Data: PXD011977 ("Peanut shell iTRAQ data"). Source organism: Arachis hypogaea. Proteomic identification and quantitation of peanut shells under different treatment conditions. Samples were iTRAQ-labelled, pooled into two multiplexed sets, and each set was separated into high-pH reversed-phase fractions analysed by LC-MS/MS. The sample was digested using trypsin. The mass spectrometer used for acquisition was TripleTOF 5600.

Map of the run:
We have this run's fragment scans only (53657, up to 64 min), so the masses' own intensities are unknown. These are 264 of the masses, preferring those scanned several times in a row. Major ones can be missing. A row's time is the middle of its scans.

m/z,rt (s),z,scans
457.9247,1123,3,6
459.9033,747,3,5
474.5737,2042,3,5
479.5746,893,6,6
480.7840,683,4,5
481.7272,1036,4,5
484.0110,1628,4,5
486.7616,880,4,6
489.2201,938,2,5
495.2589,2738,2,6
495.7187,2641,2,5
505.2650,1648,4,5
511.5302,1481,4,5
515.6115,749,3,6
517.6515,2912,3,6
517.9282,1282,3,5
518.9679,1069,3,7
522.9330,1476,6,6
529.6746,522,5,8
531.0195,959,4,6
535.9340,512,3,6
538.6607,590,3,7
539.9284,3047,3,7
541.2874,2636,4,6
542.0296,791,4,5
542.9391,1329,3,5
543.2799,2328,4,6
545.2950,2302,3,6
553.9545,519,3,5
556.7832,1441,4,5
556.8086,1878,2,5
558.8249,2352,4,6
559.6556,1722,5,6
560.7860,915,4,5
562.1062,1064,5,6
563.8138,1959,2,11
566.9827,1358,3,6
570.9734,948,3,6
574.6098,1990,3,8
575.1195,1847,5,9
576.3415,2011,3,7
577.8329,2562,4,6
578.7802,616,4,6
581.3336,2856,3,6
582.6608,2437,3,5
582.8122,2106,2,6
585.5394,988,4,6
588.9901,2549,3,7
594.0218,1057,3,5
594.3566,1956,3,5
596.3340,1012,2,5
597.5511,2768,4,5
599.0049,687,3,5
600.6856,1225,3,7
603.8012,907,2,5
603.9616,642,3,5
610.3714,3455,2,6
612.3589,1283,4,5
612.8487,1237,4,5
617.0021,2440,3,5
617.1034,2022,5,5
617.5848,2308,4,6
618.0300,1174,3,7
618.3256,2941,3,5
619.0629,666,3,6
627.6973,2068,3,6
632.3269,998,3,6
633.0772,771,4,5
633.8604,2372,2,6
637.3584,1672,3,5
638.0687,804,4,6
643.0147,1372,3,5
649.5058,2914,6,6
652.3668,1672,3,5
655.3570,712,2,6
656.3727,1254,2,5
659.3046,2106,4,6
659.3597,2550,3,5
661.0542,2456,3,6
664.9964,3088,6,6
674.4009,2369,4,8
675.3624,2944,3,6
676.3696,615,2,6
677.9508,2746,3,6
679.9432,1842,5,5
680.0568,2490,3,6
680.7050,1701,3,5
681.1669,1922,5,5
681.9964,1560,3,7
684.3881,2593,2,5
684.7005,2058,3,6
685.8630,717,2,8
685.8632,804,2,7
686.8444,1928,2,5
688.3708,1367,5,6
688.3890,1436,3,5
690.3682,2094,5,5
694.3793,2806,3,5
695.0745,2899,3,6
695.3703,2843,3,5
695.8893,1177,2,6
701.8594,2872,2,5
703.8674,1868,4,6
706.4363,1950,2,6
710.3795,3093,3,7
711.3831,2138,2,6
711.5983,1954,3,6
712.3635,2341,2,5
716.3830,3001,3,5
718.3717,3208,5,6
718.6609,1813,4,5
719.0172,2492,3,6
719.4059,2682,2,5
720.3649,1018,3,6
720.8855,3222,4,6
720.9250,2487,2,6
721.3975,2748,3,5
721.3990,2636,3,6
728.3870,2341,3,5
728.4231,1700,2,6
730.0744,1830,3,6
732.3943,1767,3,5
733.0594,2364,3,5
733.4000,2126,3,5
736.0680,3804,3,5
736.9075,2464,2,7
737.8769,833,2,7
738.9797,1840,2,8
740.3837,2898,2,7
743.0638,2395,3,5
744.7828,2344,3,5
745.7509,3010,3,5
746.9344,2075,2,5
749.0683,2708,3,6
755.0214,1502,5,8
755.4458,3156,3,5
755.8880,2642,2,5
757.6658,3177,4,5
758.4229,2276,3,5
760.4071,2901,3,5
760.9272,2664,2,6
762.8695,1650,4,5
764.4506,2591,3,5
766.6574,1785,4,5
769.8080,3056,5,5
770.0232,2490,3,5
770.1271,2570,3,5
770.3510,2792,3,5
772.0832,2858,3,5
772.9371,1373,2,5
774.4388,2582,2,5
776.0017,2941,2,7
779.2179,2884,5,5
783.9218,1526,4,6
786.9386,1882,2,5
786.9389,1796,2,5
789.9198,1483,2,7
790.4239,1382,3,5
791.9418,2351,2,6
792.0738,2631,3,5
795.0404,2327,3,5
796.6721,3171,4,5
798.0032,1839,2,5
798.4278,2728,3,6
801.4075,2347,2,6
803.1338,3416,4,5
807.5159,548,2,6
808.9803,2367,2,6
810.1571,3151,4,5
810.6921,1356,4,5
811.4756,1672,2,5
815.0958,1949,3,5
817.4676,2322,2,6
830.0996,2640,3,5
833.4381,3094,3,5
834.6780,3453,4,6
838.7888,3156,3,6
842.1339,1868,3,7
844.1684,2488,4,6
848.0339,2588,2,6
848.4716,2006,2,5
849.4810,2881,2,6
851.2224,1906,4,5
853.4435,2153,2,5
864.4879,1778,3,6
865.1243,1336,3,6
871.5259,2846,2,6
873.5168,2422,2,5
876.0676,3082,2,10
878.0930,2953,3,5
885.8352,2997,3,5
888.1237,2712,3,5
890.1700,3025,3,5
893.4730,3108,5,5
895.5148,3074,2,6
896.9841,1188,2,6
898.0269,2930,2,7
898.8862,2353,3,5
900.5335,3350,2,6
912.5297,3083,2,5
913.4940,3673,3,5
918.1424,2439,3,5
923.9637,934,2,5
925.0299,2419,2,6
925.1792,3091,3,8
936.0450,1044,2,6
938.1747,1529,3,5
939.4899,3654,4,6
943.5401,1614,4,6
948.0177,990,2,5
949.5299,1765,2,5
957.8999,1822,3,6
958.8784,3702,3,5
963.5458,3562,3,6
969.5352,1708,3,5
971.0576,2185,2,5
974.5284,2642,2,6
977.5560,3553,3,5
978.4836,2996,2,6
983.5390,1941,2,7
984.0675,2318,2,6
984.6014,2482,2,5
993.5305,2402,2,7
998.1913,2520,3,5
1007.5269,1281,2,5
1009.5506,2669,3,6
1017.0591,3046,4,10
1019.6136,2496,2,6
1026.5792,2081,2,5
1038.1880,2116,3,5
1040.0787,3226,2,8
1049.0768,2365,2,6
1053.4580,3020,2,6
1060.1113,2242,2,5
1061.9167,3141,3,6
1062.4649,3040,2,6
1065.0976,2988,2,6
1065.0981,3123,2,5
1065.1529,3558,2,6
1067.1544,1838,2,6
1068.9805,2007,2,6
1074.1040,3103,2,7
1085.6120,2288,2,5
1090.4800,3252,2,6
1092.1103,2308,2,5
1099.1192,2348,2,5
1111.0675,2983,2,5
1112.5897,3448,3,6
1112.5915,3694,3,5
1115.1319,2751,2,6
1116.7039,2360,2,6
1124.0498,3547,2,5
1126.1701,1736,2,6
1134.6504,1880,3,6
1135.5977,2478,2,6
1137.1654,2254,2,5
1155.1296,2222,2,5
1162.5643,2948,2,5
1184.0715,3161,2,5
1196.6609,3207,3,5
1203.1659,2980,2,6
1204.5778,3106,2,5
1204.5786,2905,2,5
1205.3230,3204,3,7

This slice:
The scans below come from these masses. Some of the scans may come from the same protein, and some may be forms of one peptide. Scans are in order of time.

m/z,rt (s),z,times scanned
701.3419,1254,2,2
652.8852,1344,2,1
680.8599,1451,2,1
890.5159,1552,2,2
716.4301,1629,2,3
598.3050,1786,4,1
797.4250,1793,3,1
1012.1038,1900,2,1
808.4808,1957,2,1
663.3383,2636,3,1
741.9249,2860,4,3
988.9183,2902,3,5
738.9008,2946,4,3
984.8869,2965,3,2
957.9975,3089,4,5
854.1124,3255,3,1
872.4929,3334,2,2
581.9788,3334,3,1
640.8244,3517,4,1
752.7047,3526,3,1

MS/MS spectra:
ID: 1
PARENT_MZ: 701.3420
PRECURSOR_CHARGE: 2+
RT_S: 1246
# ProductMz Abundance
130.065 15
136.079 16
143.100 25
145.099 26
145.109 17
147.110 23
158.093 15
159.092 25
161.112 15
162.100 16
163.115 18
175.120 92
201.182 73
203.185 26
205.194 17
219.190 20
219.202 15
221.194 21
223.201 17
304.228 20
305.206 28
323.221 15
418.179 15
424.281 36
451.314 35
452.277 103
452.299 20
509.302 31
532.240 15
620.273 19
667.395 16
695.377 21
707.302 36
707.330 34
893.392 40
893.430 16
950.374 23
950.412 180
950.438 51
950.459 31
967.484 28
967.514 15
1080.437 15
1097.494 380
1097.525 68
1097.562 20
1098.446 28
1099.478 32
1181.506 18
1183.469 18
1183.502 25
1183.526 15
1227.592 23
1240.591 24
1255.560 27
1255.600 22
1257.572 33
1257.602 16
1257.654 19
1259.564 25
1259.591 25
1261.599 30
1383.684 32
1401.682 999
Assignment: (itraq8)-FGWSANMER
Assignment confidence: 0.99
Lower-ranked matches: none found
From: Endoplasmin homolog (Ahy_A07g034704, A0A445CCH7)
Peaks accounted for: 158.093: y1-NH3, 159.092: imm. W, 175.120: y1, 418.179: y3-NH3, 424.281: a1, 452.277: b1, 509.302: b2, 620.273: y5, 667.395: a3, 695.377: b3, 707.302: y6, 893.392: y7, 950.412: y8, 950.459: b6-NH3, 967.484: b6, 1227.592: b8, 1401.682: prec

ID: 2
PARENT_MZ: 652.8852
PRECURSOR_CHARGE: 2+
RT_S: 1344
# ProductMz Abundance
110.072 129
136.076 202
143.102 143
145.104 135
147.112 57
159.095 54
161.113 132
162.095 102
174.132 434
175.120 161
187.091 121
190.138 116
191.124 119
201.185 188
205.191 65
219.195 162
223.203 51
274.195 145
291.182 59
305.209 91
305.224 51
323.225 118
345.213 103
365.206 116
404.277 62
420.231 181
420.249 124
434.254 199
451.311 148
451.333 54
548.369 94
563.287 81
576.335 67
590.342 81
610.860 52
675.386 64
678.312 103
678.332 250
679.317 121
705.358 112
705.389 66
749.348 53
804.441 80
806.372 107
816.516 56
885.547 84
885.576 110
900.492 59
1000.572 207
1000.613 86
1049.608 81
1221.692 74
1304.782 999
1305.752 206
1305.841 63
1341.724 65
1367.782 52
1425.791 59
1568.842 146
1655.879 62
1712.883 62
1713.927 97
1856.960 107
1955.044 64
Assignment: (itraq8)-DIGLLVSQR
Assignment confidence: 0.90
Lower-ranked matches: none found
From: Protein BCCIP homolog (Ahy_A03g012541, A0A445DTK5)
Peaks accounted for: 175.120: y1, 305.209: intact tag, 420.231: b1, 590.342: b3, 816.516: b5, 885.547: y8, 1304.782: prec

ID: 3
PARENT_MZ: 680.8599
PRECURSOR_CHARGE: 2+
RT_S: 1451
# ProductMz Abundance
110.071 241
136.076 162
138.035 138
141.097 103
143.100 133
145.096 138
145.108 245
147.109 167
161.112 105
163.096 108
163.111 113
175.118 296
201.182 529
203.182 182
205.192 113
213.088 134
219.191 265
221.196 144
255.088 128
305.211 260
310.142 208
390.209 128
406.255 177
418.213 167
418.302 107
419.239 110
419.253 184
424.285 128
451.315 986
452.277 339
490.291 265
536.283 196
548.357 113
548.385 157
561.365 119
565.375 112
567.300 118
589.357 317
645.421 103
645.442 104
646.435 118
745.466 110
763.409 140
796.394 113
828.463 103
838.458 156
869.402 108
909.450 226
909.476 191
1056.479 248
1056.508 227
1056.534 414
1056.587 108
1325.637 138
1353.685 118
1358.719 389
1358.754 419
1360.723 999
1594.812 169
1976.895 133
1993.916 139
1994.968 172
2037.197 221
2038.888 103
Assignment: (itraq8)-FIMETPYR
Assignment confidence: 0.45
Lower-ranked matches: none found
From: UDP-N-acetylglucosamine diphosphorylase (Ahy_A03g010383, A0A445DM35), if the peptide is right
Peaks accounted for: 136.076: imm. Y, 175.118: y1, 305.211: intact tag, 418.213: y3-NH3, 424.285: a1, 452.277: b1, 536.283: y4, 565.375: b2, 909.450: y7, 1360.723: prec

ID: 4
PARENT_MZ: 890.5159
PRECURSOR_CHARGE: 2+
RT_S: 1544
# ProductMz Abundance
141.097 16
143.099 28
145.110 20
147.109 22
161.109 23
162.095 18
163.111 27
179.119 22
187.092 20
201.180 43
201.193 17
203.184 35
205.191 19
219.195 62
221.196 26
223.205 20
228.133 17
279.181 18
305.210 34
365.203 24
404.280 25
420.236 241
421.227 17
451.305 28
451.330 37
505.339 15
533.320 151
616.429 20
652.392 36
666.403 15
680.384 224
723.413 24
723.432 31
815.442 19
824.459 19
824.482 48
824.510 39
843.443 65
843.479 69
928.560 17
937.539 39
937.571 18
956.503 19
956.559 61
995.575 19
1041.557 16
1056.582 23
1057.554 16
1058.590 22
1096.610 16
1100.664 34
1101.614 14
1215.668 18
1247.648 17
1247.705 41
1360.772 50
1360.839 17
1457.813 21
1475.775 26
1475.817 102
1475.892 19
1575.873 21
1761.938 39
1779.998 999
Assignment: (itraq8)-DIFYITGTNK(itraq8)
Assignment confidence: 0.99
Lower-ranked matches: none found
From: Endoplasmin homolog (Ahy_A07g034704, A0A445CCH7)
Peaks accounted for: 305.210: intact tag, 420.236: b1, 533.320: b2, 652.392: a3, 666.403: y3, 680.384: b3, 723.432: y4, 824.482: y5, 843.443: b4, 937.571: y6, 1096.610: b7-H2O, 1215.668: b8, 1247.705: y8, 1360.772: y9, 1779.998: prec

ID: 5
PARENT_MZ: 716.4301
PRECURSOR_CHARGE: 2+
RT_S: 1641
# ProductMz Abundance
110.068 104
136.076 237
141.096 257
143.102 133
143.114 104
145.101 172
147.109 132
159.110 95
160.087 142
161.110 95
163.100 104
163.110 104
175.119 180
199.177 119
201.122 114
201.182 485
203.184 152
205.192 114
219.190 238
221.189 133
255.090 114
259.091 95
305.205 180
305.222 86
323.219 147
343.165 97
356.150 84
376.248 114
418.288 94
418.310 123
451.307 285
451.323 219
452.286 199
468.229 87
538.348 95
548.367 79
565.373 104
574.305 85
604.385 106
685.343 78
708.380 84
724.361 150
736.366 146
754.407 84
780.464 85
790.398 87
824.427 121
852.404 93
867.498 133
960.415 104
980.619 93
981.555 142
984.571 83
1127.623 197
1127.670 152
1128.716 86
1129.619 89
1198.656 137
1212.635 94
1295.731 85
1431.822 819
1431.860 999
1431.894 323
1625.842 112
Assignment: (itraq8)-FLSLTDK(itraq8)
Assignment confidence: 0.90
Lower-ranked matches: none found
From: Endoplasmin homolog (Ahy_A07g034704, A0A445CCH7)
Peaks accounted for: 451.323: y1, 452.286: b1, 565.373: b2, 780.464: y4, 867.498: y5, 981.555: b6

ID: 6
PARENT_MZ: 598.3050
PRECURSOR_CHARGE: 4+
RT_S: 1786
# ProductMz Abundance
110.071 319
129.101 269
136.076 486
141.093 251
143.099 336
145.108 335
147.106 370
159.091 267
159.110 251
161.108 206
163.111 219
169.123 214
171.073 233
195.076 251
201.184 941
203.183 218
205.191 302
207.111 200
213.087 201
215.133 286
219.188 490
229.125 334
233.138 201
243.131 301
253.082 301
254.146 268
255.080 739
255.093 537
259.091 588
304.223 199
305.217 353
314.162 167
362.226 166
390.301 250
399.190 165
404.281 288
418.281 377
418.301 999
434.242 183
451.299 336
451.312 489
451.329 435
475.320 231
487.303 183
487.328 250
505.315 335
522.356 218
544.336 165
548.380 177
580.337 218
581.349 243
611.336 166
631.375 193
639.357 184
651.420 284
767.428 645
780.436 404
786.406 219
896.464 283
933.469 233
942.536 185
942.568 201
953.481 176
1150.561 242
Assignment: (itraq8)-ISFDEGQSVETLEEAK(itraq8)
Assignment confidence: 0.90
Lower-ranked matches: none found
From: CREG-like beta-barrel domain-containing protein (Ahy_A09g046739, A0A445BQS4)
Peaks accounted for: 390.301: a1, 418.301: b1, 451.312: y1, 487.328: b2-H2O, 522.356: y2, 767.428: b4, 780.436: y4, 896.464: b5, 953.481: b6, 1150.561: b8-H2O

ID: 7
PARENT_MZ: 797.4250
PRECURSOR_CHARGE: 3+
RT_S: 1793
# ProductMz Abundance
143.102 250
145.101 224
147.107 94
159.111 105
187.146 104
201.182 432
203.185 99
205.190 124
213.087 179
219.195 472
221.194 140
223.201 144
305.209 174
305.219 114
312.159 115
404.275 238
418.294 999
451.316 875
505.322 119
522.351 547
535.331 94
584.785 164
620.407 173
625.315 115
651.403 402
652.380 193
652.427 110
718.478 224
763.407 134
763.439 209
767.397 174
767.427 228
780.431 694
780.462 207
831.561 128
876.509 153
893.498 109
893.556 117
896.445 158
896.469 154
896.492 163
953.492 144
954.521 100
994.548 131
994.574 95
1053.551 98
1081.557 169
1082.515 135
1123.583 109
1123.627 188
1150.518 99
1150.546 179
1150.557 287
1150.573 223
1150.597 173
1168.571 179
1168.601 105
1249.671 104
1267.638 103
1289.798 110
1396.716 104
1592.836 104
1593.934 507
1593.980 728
The same neutral mass as scan 6, in a different charge state and at about the same time. Shared peaks include scan 6's b1, b4, b5, b6, y1, y2 and y4.
Assignment: (itraq8)-ISFDEGQSVETLEEAK(itraq8)
Assignment confidence: 0.99
Lower-ranked matches: none found
From: CREG-like beta-barrel domain-containing protein (Ahy_A09g046739, A0A445BQS4)
Peaks accounted for: 418.294: b1, 451.316: y1, 505.322: b2, 522.351: y2, 651.403: y3, 763.407: y4-NH3, 767.427: b4, 780.431: y4, 876.509: y5-NH3, 896.469: b5, 953.492: b6, 994.574: y6, 1053.551: a7, 1081.557: b7, 1123.627: y7, 1150.573: b8-H2O, 1168.571: b8, 1267.638: b9, 1396.716: b10, 1592.836: b12-H2O

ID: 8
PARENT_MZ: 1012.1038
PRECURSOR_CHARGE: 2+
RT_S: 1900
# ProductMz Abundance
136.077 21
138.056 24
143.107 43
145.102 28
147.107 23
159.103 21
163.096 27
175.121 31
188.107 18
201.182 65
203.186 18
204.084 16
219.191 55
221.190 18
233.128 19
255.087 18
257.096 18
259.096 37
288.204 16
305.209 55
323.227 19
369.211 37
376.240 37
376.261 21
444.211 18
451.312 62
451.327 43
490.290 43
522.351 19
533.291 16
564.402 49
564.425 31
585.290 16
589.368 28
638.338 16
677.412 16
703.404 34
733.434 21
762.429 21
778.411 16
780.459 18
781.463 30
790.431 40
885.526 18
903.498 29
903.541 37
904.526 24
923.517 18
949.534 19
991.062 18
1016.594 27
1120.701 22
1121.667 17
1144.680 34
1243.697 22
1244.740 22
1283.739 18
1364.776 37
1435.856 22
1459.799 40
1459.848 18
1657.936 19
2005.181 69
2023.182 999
Assignment: (itraq8)-AGGVNSLIQVTDLK(itraq8)
Assignment confidence: 0.90
Lower-ranked matches: none found
From: Patellin-6 (Ahy_A02g006524, A0A445EAN9)
Peaks accounted for: 305.209: intact tag, 451.312: y1, 490.290: b3, 564.402: y2, 589.368: b4, 703.404: b5, 790.431: b6, 885.526: b7-H2O, 1016.594: b8, 1120.701: y7, 1144.680: b9, 1459.799: b12

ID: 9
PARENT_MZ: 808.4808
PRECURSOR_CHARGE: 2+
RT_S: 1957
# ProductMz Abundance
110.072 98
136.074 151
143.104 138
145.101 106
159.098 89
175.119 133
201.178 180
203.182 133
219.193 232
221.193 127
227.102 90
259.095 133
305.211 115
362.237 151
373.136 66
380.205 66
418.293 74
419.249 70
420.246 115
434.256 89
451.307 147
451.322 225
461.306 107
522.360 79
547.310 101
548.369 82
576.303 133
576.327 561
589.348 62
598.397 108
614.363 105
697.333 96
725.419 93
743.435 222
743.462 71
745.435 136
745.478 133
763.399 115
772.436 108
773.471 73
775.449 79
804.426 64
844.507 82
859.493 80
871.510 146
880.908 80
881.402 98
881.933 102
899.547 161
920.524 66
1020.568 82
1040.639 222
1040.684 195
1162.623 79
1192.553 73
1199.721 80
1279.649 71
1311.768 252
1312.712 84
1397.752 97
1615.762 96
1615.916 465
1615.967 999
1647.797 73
Assignment: (itraq8)-GVDPVVFFK(itraq8)
Assignment confidence: 0.99
Lower-ranked matches: none found
From: SAM-dependent MTase RsmB/NOP-type domain-containing protein (Ahy_A03g010620, A0A445DMY2)
Peaks accounted for: 305.211: intact tag, 362.237: b1, 451.322: y1, 461.306: b2, 576.327: b3, 598.397: y2, 772.436: b5, 844.507: y4, 871.510: b6, 1040.639: y6, 1615.967: prec

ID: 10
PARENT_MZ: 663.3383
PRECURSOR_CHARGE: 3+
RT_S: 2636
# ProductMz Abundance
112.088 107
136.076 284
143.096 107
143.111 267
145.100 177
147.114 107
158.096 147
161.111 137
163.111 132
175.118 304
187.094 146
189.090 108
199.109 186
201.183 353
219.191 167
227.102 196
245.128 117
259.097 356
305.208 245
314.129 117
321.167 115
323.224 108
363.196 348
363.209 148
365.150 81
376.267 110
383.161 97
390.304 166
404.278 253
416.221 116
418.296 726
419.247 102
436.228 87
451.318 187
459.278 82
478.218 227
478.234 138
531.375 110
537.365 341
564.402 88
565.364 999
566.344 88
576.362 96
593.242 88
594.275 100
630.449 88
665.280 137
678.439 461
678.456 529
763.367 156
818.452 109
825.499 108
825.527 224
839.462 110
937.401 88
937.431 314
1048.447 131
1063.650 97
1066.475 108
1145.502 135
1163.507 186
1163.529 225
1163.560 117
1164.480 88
Assignment: (itraq8)-LFLFPESSVADDTSR
Assignment confidence: 0.99
Lower-ranked matches: none found
From: PB1 domain-containing protein (Ahy_A03g011719, A0A445DRN3)
Peaks accounted for: 112.088: imm. R-NH3, 175.118: y1, 199.109: PE-CO internal, 227.102: PE internal, 245.128: y2-NH3, 363.196: y3, 390.304: a1, 418.296: b1, 478.218: y4, 537.365: a2, 565.364: b2, 593.242: y5, 678.456: b3, 763.367: y7, 825.527: b4, 937.431: y9, 1048.447: y10-H2O, 1066.475: y10, 1145.502: y11-H2O, 1163.507: y11

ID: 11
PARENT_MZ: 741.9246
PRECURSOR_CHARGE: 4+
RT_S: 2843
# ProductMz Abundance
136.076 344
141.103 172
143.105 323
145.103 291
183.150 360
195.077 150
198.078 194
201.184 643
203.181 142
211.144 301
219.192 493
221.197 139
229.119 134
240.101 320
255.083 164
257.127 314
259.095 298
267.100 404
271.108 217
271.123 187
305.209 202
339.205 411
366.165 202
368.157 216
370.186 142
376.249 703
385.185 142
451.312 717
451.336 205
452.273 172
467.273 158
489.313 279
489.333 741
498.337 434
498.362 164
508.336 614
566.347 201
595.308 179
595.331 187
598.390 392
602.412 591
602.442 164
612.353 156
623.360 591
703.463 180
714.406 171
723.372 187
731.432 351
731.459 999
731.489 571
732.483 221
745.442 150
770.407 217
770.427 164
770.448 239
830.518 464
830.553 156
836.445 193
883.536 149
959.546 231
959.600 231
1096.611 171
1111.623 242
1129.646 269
Assignment: (itraq8)-ALLEVETSVPIQQQQLLFN(deam)GK(itraq8)
Assignment confidence: 0.99
Lower-ranked matches: none found
From: DNA damage-inducible protein 1 (Ahy_B01g051988, A0A445AN92)
Peaks accounted for: 305.209: intact tag, 376.249: b1, 451.312: y1, 489.333: b2, 508.336: y2, 602.412: b3, 623.360: y3, 703.463: a4, 723.372: PIQQQQ internal, 731.459: b4, 770.427: y4, 830.518: b5, 883.536: y5, 959.546: b6, 1129.646: b8-H2O

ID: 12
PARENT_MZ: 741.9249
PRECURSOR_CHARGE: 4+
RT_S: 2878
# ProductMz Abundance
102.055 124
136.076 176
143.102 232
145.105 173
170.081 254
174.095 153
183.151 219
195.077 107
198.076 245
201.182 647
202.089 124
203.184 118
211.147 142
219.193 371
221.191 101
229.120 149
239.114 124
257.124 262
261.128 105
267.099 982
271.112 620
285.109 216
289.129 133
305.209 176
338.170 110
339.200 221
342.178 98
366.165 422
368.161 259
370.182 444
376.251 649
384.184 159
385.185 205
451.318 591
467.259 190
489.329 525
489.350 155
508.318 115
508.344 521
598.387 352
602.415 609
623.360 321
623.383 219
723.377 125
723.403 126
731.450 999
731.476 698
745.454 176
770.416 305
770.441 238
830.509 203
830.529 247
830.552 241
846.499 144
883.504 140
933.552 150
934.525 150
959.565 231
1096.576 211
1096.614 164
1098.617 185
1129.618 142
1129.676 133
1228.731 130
The same precursor as scan 11. The peaks in common include scan 11's b3, b4, b5, b6, y1, y2, y3 and y4.
Assignment: (itraq8)-ALLEVETSVPIQQQQLLFN(deam)GK(itraq8)
Assignment confidence: 0.99
Lower-ranked matches: none found
From: DNA damage-inducible protein 1 (Ahy_B01g051988, A0A445AN92)
Peaks accounted for: 102.055: imm. E, 305.209: intact tag, 339.200: PIQ internal, 376.251: b1, 451.318: y1, 467.259: PIQQ internal, 489.329: b2, 508.344: y2, 602.415: b3, 623.360: y3, 723.377: PIQQQQ internal, 731.450: b4, 770.441: y4, 830.529: b5, 883.504: y5, 959.565: b6, 1228.731: b9-H2O

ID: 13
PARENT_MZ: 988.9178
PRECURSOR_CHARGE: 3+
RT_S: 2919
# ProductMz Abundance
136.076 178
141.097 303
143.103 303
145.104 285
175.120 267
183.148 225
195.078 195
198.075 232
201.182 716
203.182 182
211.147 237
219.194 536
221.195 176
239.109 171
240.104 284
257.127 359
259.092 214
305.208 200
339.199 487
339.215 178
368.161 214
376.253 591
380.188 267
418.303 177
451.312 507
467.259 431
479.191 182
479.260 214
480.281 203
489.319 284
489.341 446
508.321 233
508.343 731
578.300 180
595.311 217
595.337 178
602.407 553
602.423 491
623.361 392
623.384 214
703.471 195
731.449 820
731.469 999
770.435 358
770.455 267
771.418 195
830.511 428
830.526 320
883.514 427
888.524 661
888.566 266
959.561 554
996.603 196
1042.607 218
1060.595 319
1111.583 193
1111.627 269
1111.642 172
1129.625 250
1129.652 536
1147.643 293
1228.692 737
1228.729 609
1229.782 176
The same neutral mass as scan 12, at another charge. Recurring here: that scan's b3, b5, b6, y1, y2, y3, y4 and y5.
Assignment: (itraq8)-ALLEVETSVPIQQQQLLFN(deam)GK(itraq8)
Assignment confidence: 0.75
Lower-ranked matches: none found
From: DNA damage-inducible protein 1 (Ahy_B01g051988, A0A445AN92), if the peptide is right
Peaks accounted for: 376.253: b1, 451.312: y1, 467.259: PIQQ internal, 489.341: b2, 508.343: y2, 602.423: b3, 623.361: y3, 731.469: b4, 770.435: y4, 830.526: b5, 883.514: y5, 959.561: b6, 996.603: y6, 1042.607: b7-H2O, 1129.652: b8-H2O, 1147.643: b8, 1228.692: b9-H2O

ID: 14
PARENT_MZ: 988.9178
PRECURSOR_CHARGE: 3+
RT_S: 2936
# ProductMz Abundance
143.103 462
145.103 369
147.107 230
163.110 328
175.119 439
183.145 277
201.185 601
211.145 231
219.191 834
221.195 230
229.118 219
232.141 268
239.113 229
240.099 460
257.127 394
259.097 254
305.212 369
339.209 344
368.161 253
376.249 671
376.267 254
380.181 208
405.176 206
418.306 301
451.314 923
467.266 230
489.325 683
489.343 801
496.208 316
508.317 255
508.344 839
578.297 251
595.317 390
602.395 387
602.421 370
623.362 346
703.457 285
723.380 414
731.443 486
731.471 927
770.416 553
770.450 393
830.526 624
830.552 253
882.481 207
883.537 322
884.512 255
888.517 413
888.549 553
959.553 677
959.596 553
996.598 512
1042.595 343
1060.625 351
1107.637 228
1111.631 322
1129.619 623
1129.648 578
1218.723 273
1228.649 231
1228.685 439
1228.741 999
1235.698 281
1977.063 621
Same neutral mass as scan 12, at another charge. Shared peaks include that scan's b2, b3, b5, b6, y1, y2, y3 and y4.
Assignment: (itraq8)-ALLEVETSVPIQQQQLLFN(deam)GK(itraq8)
Assignment confidence: 0.85
Lower-ranked matches: none found
From: DNA damage-inducible protein 1 (Ahy_B01g051988, A0A445AN92)
Peaks accounted for: 305.212: intact tag, 376.249: b1, 451.314: y1, 489.325: b2, 508.344: y2, 595.317: PIQQQ internal, 602.421: b3, 623.362: y3, 723.380: PIQQQQ internal, 731.471: b4, 770.450: y4, 830.526: b5, 959.553: b6, 996.598: y6, 1042.595: b7-H2O, 1060.625: b7, 1107.637: y7-NH3, 1129.648: b8-H2O, 1228.685: b9-H2O, 1235.698: y8-NH3

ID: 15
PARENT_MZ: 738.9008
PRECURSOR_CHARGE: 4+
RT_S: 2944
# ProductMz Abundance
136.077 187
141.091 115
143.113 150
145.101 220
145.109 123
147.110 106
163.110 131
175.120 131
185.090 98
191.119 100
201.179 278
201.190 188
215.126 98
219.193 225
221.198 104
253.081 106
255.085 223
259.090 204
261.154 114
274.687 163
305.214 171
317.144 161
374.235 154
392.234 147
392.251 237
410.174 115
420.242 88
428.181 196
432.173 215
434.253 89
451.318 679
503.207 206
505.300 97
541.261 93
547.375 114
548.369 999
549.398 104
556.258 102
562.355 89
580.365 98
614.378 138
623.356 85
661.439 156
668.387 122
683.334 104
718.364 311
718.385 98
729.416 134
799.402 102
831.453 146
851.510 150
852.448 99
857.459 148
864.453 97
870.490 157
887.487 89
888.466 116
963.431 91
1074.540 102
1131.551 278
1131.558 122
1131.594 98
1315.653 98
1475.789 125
Assignment: (itraq8)-SPNDIGADGIAFFIAAPDSQIPK(itraq8)
Assignment confidence: 0.90
Lower-ranked matches: none found
From: Mannose/glucose-binding lectin (B4UWC8)
Peaks accounted for: 274.687: y2²⁺, 305.214: intact tag, 392.251: b1, 451.318: y1, 541.261: PDSQI internal, 548.369: y2, 718.364: b4, 831.453: b5, 888.466: b6, 1074.540: b8, 1131.558: b9

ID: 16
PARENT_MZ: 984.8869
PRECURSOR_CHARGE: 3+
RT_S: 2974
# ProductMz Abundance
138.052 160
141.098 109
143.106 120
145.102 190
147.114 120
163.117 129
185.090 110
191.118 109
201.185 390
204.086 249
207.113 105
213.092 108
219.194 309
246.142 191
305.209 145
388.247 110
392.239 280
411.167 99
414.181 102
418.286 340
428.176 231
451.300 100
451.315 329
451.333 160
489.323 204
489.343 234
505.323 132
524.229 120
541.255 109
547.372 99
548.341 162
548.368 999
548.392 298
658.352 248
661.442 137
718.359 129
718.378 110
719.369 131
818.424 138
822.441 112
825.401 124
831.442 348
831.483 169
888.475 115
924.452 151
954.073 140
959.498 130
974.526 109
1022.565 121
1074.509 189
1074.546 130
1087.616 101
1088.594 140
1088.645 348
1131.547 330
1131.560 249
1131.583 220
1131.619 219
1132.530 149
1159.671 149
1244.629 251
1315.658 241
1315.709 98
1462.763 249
Same neutral mass as scan 15, at another charge. Shared peaks include scan 15's b4, b5, b6, b8, b9, y1 and y2.
Assignment: (itraq8)-SPNDIGADGIAFFIAAPDSQIPK(itraq8)
Assignment confidence: 0.99
Lower-ranked matches: none found
From: Mannose/glucose-binding lectin (B4UWC8)
Peaks accounted for: 305.209: intact tag, 392.239: b1, 428.176: PDSQ internal, 451.315: y1, 541.255: PDSQI internal, 548.368: y2, 661.442: y3, 718.359: b4, 831.442: b5, 888.475: b6, 959.498: b7, 974.526: y6-NH3, 1074.546: b8, 1088.645: y7, 1131.560: b9, 1159.671: y8, 1244.629: b10, 1315.658: b11, 1462.763: b12

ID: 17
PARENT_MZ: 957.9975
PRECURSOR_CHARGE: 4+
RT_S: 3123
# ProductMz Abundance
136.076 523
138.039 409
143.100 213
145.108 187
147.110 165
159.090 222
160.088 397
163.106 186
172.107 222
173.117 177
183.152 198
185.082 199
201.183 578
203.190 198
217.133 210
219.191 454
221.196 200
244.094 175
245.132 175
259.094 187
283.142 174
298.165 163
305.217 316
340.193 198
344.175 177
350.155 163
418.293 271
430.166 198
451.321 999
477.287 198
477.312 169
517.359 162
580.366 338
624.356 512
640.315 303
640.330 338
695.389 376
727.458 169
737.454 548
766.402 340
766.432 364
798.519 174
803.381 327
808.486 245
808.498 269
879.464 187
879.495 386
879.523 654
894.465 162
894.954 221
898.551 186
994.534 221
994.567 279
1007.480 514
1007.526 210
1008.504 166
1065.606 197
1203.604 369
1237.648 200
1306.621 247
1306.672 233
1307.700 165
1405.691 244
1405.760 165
Assignment: no confident match

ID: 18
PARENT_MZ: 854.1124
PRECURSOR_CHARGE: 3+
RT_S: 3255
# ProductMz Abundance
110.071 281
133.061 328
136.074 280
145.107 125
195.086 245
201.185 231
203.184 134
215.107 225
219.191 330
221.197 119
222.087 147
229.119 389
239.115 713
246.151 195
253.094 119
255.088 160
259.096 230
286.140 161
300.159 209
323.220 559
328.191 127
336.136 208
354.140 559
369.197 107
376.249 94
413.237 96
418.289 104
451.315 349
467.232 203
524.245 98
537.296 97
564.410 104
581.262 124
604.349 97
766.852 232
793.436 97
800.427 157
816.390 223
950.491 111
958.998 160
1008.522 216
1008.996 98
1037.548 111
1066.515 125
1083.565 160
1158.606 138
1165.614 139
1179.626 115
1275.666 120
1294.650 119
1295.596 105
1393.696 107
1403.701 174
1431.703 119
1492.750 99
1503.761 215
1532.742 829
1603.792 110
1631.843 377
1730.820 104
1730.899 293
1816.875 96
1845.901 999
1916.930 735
Assignment: (itraq8)-THDLGGTSTTQEVVDAVLDALN
Assignment confidence: 0.90
Lower-ranked matches: none found
From: Isopropylmalate dehydrogenase-like domain-containing protein (Ahy_Scaffold1g107188, A0A444WUX6)
Peaks accounted for: 110.071: imm. H, 133.061: y1, 229.119: y2-NH3, 246.151: y2, 286.140: DLG internal, 300.159: y3-NH3, 328.191: EVV internal, 950.491: b16-NH3²⁺, 958.998: b16²⁺, 1008.522: b17²⁺, 1275.666: b10, 1403.701: b11, 1532.742: b12, 1631.843: b13, 1730.899: b14, 1845.901: b15, 1916.930: b16

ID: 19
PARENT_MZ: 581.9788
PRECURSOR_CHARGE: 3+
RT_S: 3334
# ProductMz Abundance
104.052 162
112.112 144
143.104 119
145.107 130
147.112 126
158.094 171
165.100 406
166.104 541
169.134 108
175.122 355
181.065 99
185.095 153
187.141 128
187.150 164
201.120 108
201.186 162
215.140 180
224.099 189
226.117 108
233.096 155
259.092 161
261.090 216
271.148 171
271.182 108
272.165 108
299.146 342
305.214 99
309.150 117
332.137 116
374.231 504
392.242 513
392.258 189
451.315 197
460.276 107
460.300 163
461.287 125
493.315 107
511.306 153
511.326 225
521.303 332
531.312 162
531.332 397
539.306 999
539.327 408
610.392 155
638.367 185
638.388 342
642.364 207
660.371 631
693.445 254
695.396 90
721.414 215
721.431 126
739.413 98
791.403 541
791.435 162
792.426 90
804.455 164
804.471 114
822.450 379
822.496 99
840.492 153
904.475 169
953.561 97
Assignment: (itraq8)-SFVTTLMEAATLR
Assignment confidence: 0.99
Lower-ranked matches: none found
From: Patellin-6 (Ahy_A02g006524, A0A445EAN9)
Peaks accounted for: 104.052: imm. M, 158.094: y1-NH3, 175.122: y1, 215.140: TL internal, 233.096: ME-CO internal, 261.090: ME internal, 305.214: intact tag, 392.242: b1, 511.326: a2, 521.303: b2-H2O, 531.332: y5, 539.306: b2, 610.392: a3, 638.388: b3, 642.364: y6-H2O, 660.371: y6, 721.414: b4-H2O, 791.403: y7, 822.450: b5-H2O, 840.492: b5, 904.475: y8, 953.561: b6

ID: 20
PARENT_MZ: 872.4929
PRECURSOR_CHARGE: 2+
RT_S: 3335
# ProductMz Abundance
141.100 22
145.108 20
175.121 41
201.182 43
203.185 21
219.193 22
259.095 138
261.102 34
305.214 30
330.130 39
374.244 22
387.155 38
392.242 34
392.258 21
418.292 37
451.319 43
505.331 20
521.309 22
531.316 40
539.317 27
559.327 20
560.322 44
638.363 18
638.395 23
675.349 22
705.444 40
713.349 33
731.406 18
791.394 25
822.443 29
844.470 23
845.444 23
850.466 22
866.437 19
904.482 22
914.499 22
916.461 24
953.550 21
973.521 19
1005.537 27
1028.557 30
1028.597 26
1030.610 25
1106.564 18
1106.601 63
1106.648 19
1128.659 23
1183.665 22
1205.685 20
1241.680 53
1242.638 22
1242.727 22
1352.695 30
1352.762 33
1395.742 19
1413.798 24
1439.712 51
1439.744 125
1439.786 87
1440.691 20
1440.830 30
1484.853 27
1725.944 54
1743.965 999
The same neutral mass as scan 19, at another charge and at about the same time. Shared peaks include that scan's b1, b2, b6, y1, y7 and y8.
Assignment: (itraq8)-SFVTTLMEAATLR
Assignment confidence: 0.90
Lower-ranked matches: none found
From: Patellin-6 (Ahy_A02g006524, A0A445EAN9)
Peaks accounted for: 175.121: y1, 305.214: intact tag, 392.242: b1, 521.309: b2-H2O, 531.316: y5, 539.317: b2, 791.394: y7, 904.482: y8, 953.550: b6, 1005.537: y9, 1106.601: y10, 1352.695: y12

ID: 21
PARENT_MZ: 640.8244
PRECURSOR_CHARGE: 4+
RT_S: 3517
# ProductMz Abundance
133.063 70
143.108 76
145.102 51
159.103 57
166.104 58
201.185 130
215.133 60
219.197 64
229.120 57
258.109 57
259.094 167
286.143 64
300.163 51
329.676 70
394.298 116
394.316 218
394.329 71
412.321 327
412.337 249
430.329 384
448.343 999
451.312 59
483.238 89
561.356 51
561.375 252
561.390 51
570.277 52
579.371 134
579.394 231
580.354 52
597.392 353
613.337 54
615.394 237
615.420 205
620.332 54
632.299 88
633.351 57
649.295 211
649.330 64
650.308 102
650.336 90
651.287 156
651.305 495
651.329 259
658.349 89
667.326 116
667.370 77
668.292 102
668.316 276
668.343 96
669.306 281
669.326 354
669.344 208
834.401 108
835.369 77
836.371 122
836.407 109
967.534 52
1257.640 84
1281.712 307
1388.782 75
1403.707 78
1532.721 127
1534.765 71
Same neutral mass as scan 18, at another charge, but 4 min later. Recurring here: that scan's b11, b12 and y1.
Assignment: (itraq8)-THDLGGTSTTQEVVDAVLDALN
Assignment confidence: 0.60
Lower-ranked matches: none found
From: Isopropylmalate dehydrogenase-like domain-containing protein (Ahy_Scaffold1g107188, A0A444WUX6), if the peptide is right
Peaks accounted for: 133.063: y1, 229.120: y2-NH3, 329.676: b3²⁺, 658.349: b3, 1257.640: b10-H2O, 1403.707: b11, 1532.721: b12

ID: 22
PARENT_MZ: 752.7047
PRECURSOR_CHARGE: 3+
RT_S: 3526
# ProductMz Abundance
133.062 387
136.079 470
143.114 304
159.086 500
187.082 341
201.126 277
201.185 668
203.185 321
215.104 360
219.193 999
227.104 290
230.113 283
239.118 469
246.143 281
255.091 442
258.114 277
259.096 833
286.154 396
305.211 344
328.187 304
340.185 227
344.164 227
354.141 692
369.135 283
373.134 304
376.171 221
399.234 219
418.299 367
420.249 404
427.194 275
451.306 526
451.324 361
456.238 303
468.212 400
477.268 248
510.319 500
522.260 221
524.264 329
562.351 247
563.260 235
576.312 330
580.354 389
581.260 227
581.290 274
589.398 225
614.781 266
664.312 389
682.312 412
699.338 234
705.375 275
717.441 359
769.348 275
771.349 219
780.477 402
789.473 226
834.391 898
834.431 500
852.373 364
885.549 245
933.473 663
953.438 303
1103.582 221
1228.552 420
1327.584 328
Assignment: THDLGGTSTTQEVVDAVLDALN
Assignment confidence: 0.90
Lower-ranked matches: none found
From: Isopropylmalate dehydrogenase-like domain-containing protein (Ahy_Scaffold1g107188, A0A444WUX6)
Peaks accounted for: 133.062: y1, 239.118: b2, 246.143: y2, 328.187: EVV internal, 354.141: b3, 376.171: b8-H2O²⁺, 563.260: b6-H2O, 581.260: b6, 614.781: b12²⁺, 664.312: b13²⁺, 682.312: b7, 769.348: b8, 771.349: b15²⁺, 852.373: b9-H2O, 953.438: b10-H2O, 1228.552: b12

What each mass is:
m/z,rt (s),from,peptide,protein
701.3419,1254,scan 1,(itraq8)-FGWSANMER,Endoplasmin homolog (A0A445CCH7)
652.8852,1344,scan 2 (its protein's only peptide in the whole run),(itraq8)-DIGLLVSQR,Protein BCCIP homolog (A0A445DTK5) (rests on one peptide)
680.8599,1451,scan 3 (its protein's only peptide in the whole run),(itraq8)-FIMETPYR (only a guess),"UDP-N-acetylglucosamine diphosphorylase (A0A445DM35), if the peptide is right (rests on one peptide)"
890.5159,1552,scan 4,(itraq8)-DIFYITGTNK(itraq8),Endoplasmin homolog (A0A445CCH7)
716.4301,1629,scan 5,(itraq8)-FLSLTDK(itraq8),Endoplasmin homolog (A0A445CCH7)
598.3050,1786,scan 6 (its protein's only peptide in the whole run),(itraq8)-ISFDEGQSVETLEEAK(itraq8),CREG-like beta-barrel domain-containing protein (A0A445BQS4) (rests on one peptide)
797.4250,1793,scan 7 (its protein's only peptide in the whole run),(itraq8)-ISFDEGQSVETLEEAK(itraq8),CREG-like beta-barrel domain-containing protein (A0A445BQS4) (rests on one peptide)
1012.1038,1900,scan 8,(itraq8)-AGGVNSLIQVTDLK(itraq8),Patellin-6 (A0A445EAN9)
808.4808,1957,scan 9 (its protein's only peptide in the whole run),(itraq8)-GVDPVVFFK(itraq8),SAM-dependent MTase RsmB/NOP-type domain-containing protein (A0A445DMY2) (rests on one peptide)
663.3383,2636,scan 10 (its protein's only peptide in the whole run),(itraq8)-LFLFPESSVADDTSR,PB1 domain-containing protein (A0A445DRN3) (rests on one peptide)
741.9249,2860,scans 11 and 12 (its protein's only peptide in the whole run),(itraq8)-ALLEVETSVPIQQQQLLFN(deam)GK(itraq8),DNA damage-inducible protein 1 (A0A445AN92) (rests on one peptide)
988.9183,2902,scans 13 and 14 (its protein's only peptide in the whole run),(itraq8)-ALLEVETSVPIQQQQLLFN(deam)GK(itraq8),DNA damage-inducible protein 1 (A0A445AN92) (rests on one peptide)
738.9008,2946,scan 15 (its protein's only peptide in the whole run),(itraq8)-SPNDIGADGIAFFIAAPDSQIPK(itraq8),Mannose/glucose-binding lectin (B4UWC8) (rests on one peptide)
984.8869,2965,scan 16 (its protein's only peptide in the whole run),(itraq8)-SPNDIGADGIAFFIAAPDSQIPK(itraq8),Mannose/glucose-binding lectin (B4UWC8) (rests on one peptide)
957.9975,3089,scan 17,unlabelled,-
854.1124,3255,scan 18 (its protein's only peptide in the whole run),(itraq8)-THDLGGTSTTQEVVDAVLDALN,Isopropylmalate dehydrogenase-like domain-containing protein (A0A444WUX6) (rests on one peptide)
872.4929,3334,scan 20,(itraq8)-SFVTTLMEAATLR,Patellin-6 (A0A445EAN9)
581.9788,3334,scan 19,(itraq8)-SFVTTLMEAATLR,Patellin-6 (A0A445EAN9)
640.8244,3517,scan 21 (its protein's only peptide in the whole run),(itraq8)-THDLGGTSTTQEVVDAVLDALN (uncertain),"Isopropylmalate dehydrogenase-like domain-containing protein (A0A444WUX6), if the peptide is right (rests on one peptide)"
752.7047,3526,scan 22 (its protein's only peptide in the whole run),THDLGGTSTTQEVVDAVLDALN,Isopropylmalate dehydrogenase-like domain-containing protein (A0A444WUX6) (rests on one peptide)

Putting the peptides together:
- Scans 1, 4 and 5: 3 peptides of Endoplasmin homolog (Ahy_A07g034704, A0A445CCH7). These scans cover residues 121-127, 565-574 and 676-684 of its 805 residues.
- Scans 8, 19 and 20: 2 peptides of Patellin-6 (Ahy_A02g006524, A0A445EAN9). These scans cover residues 47-59 and 226-239 of its 444 residues.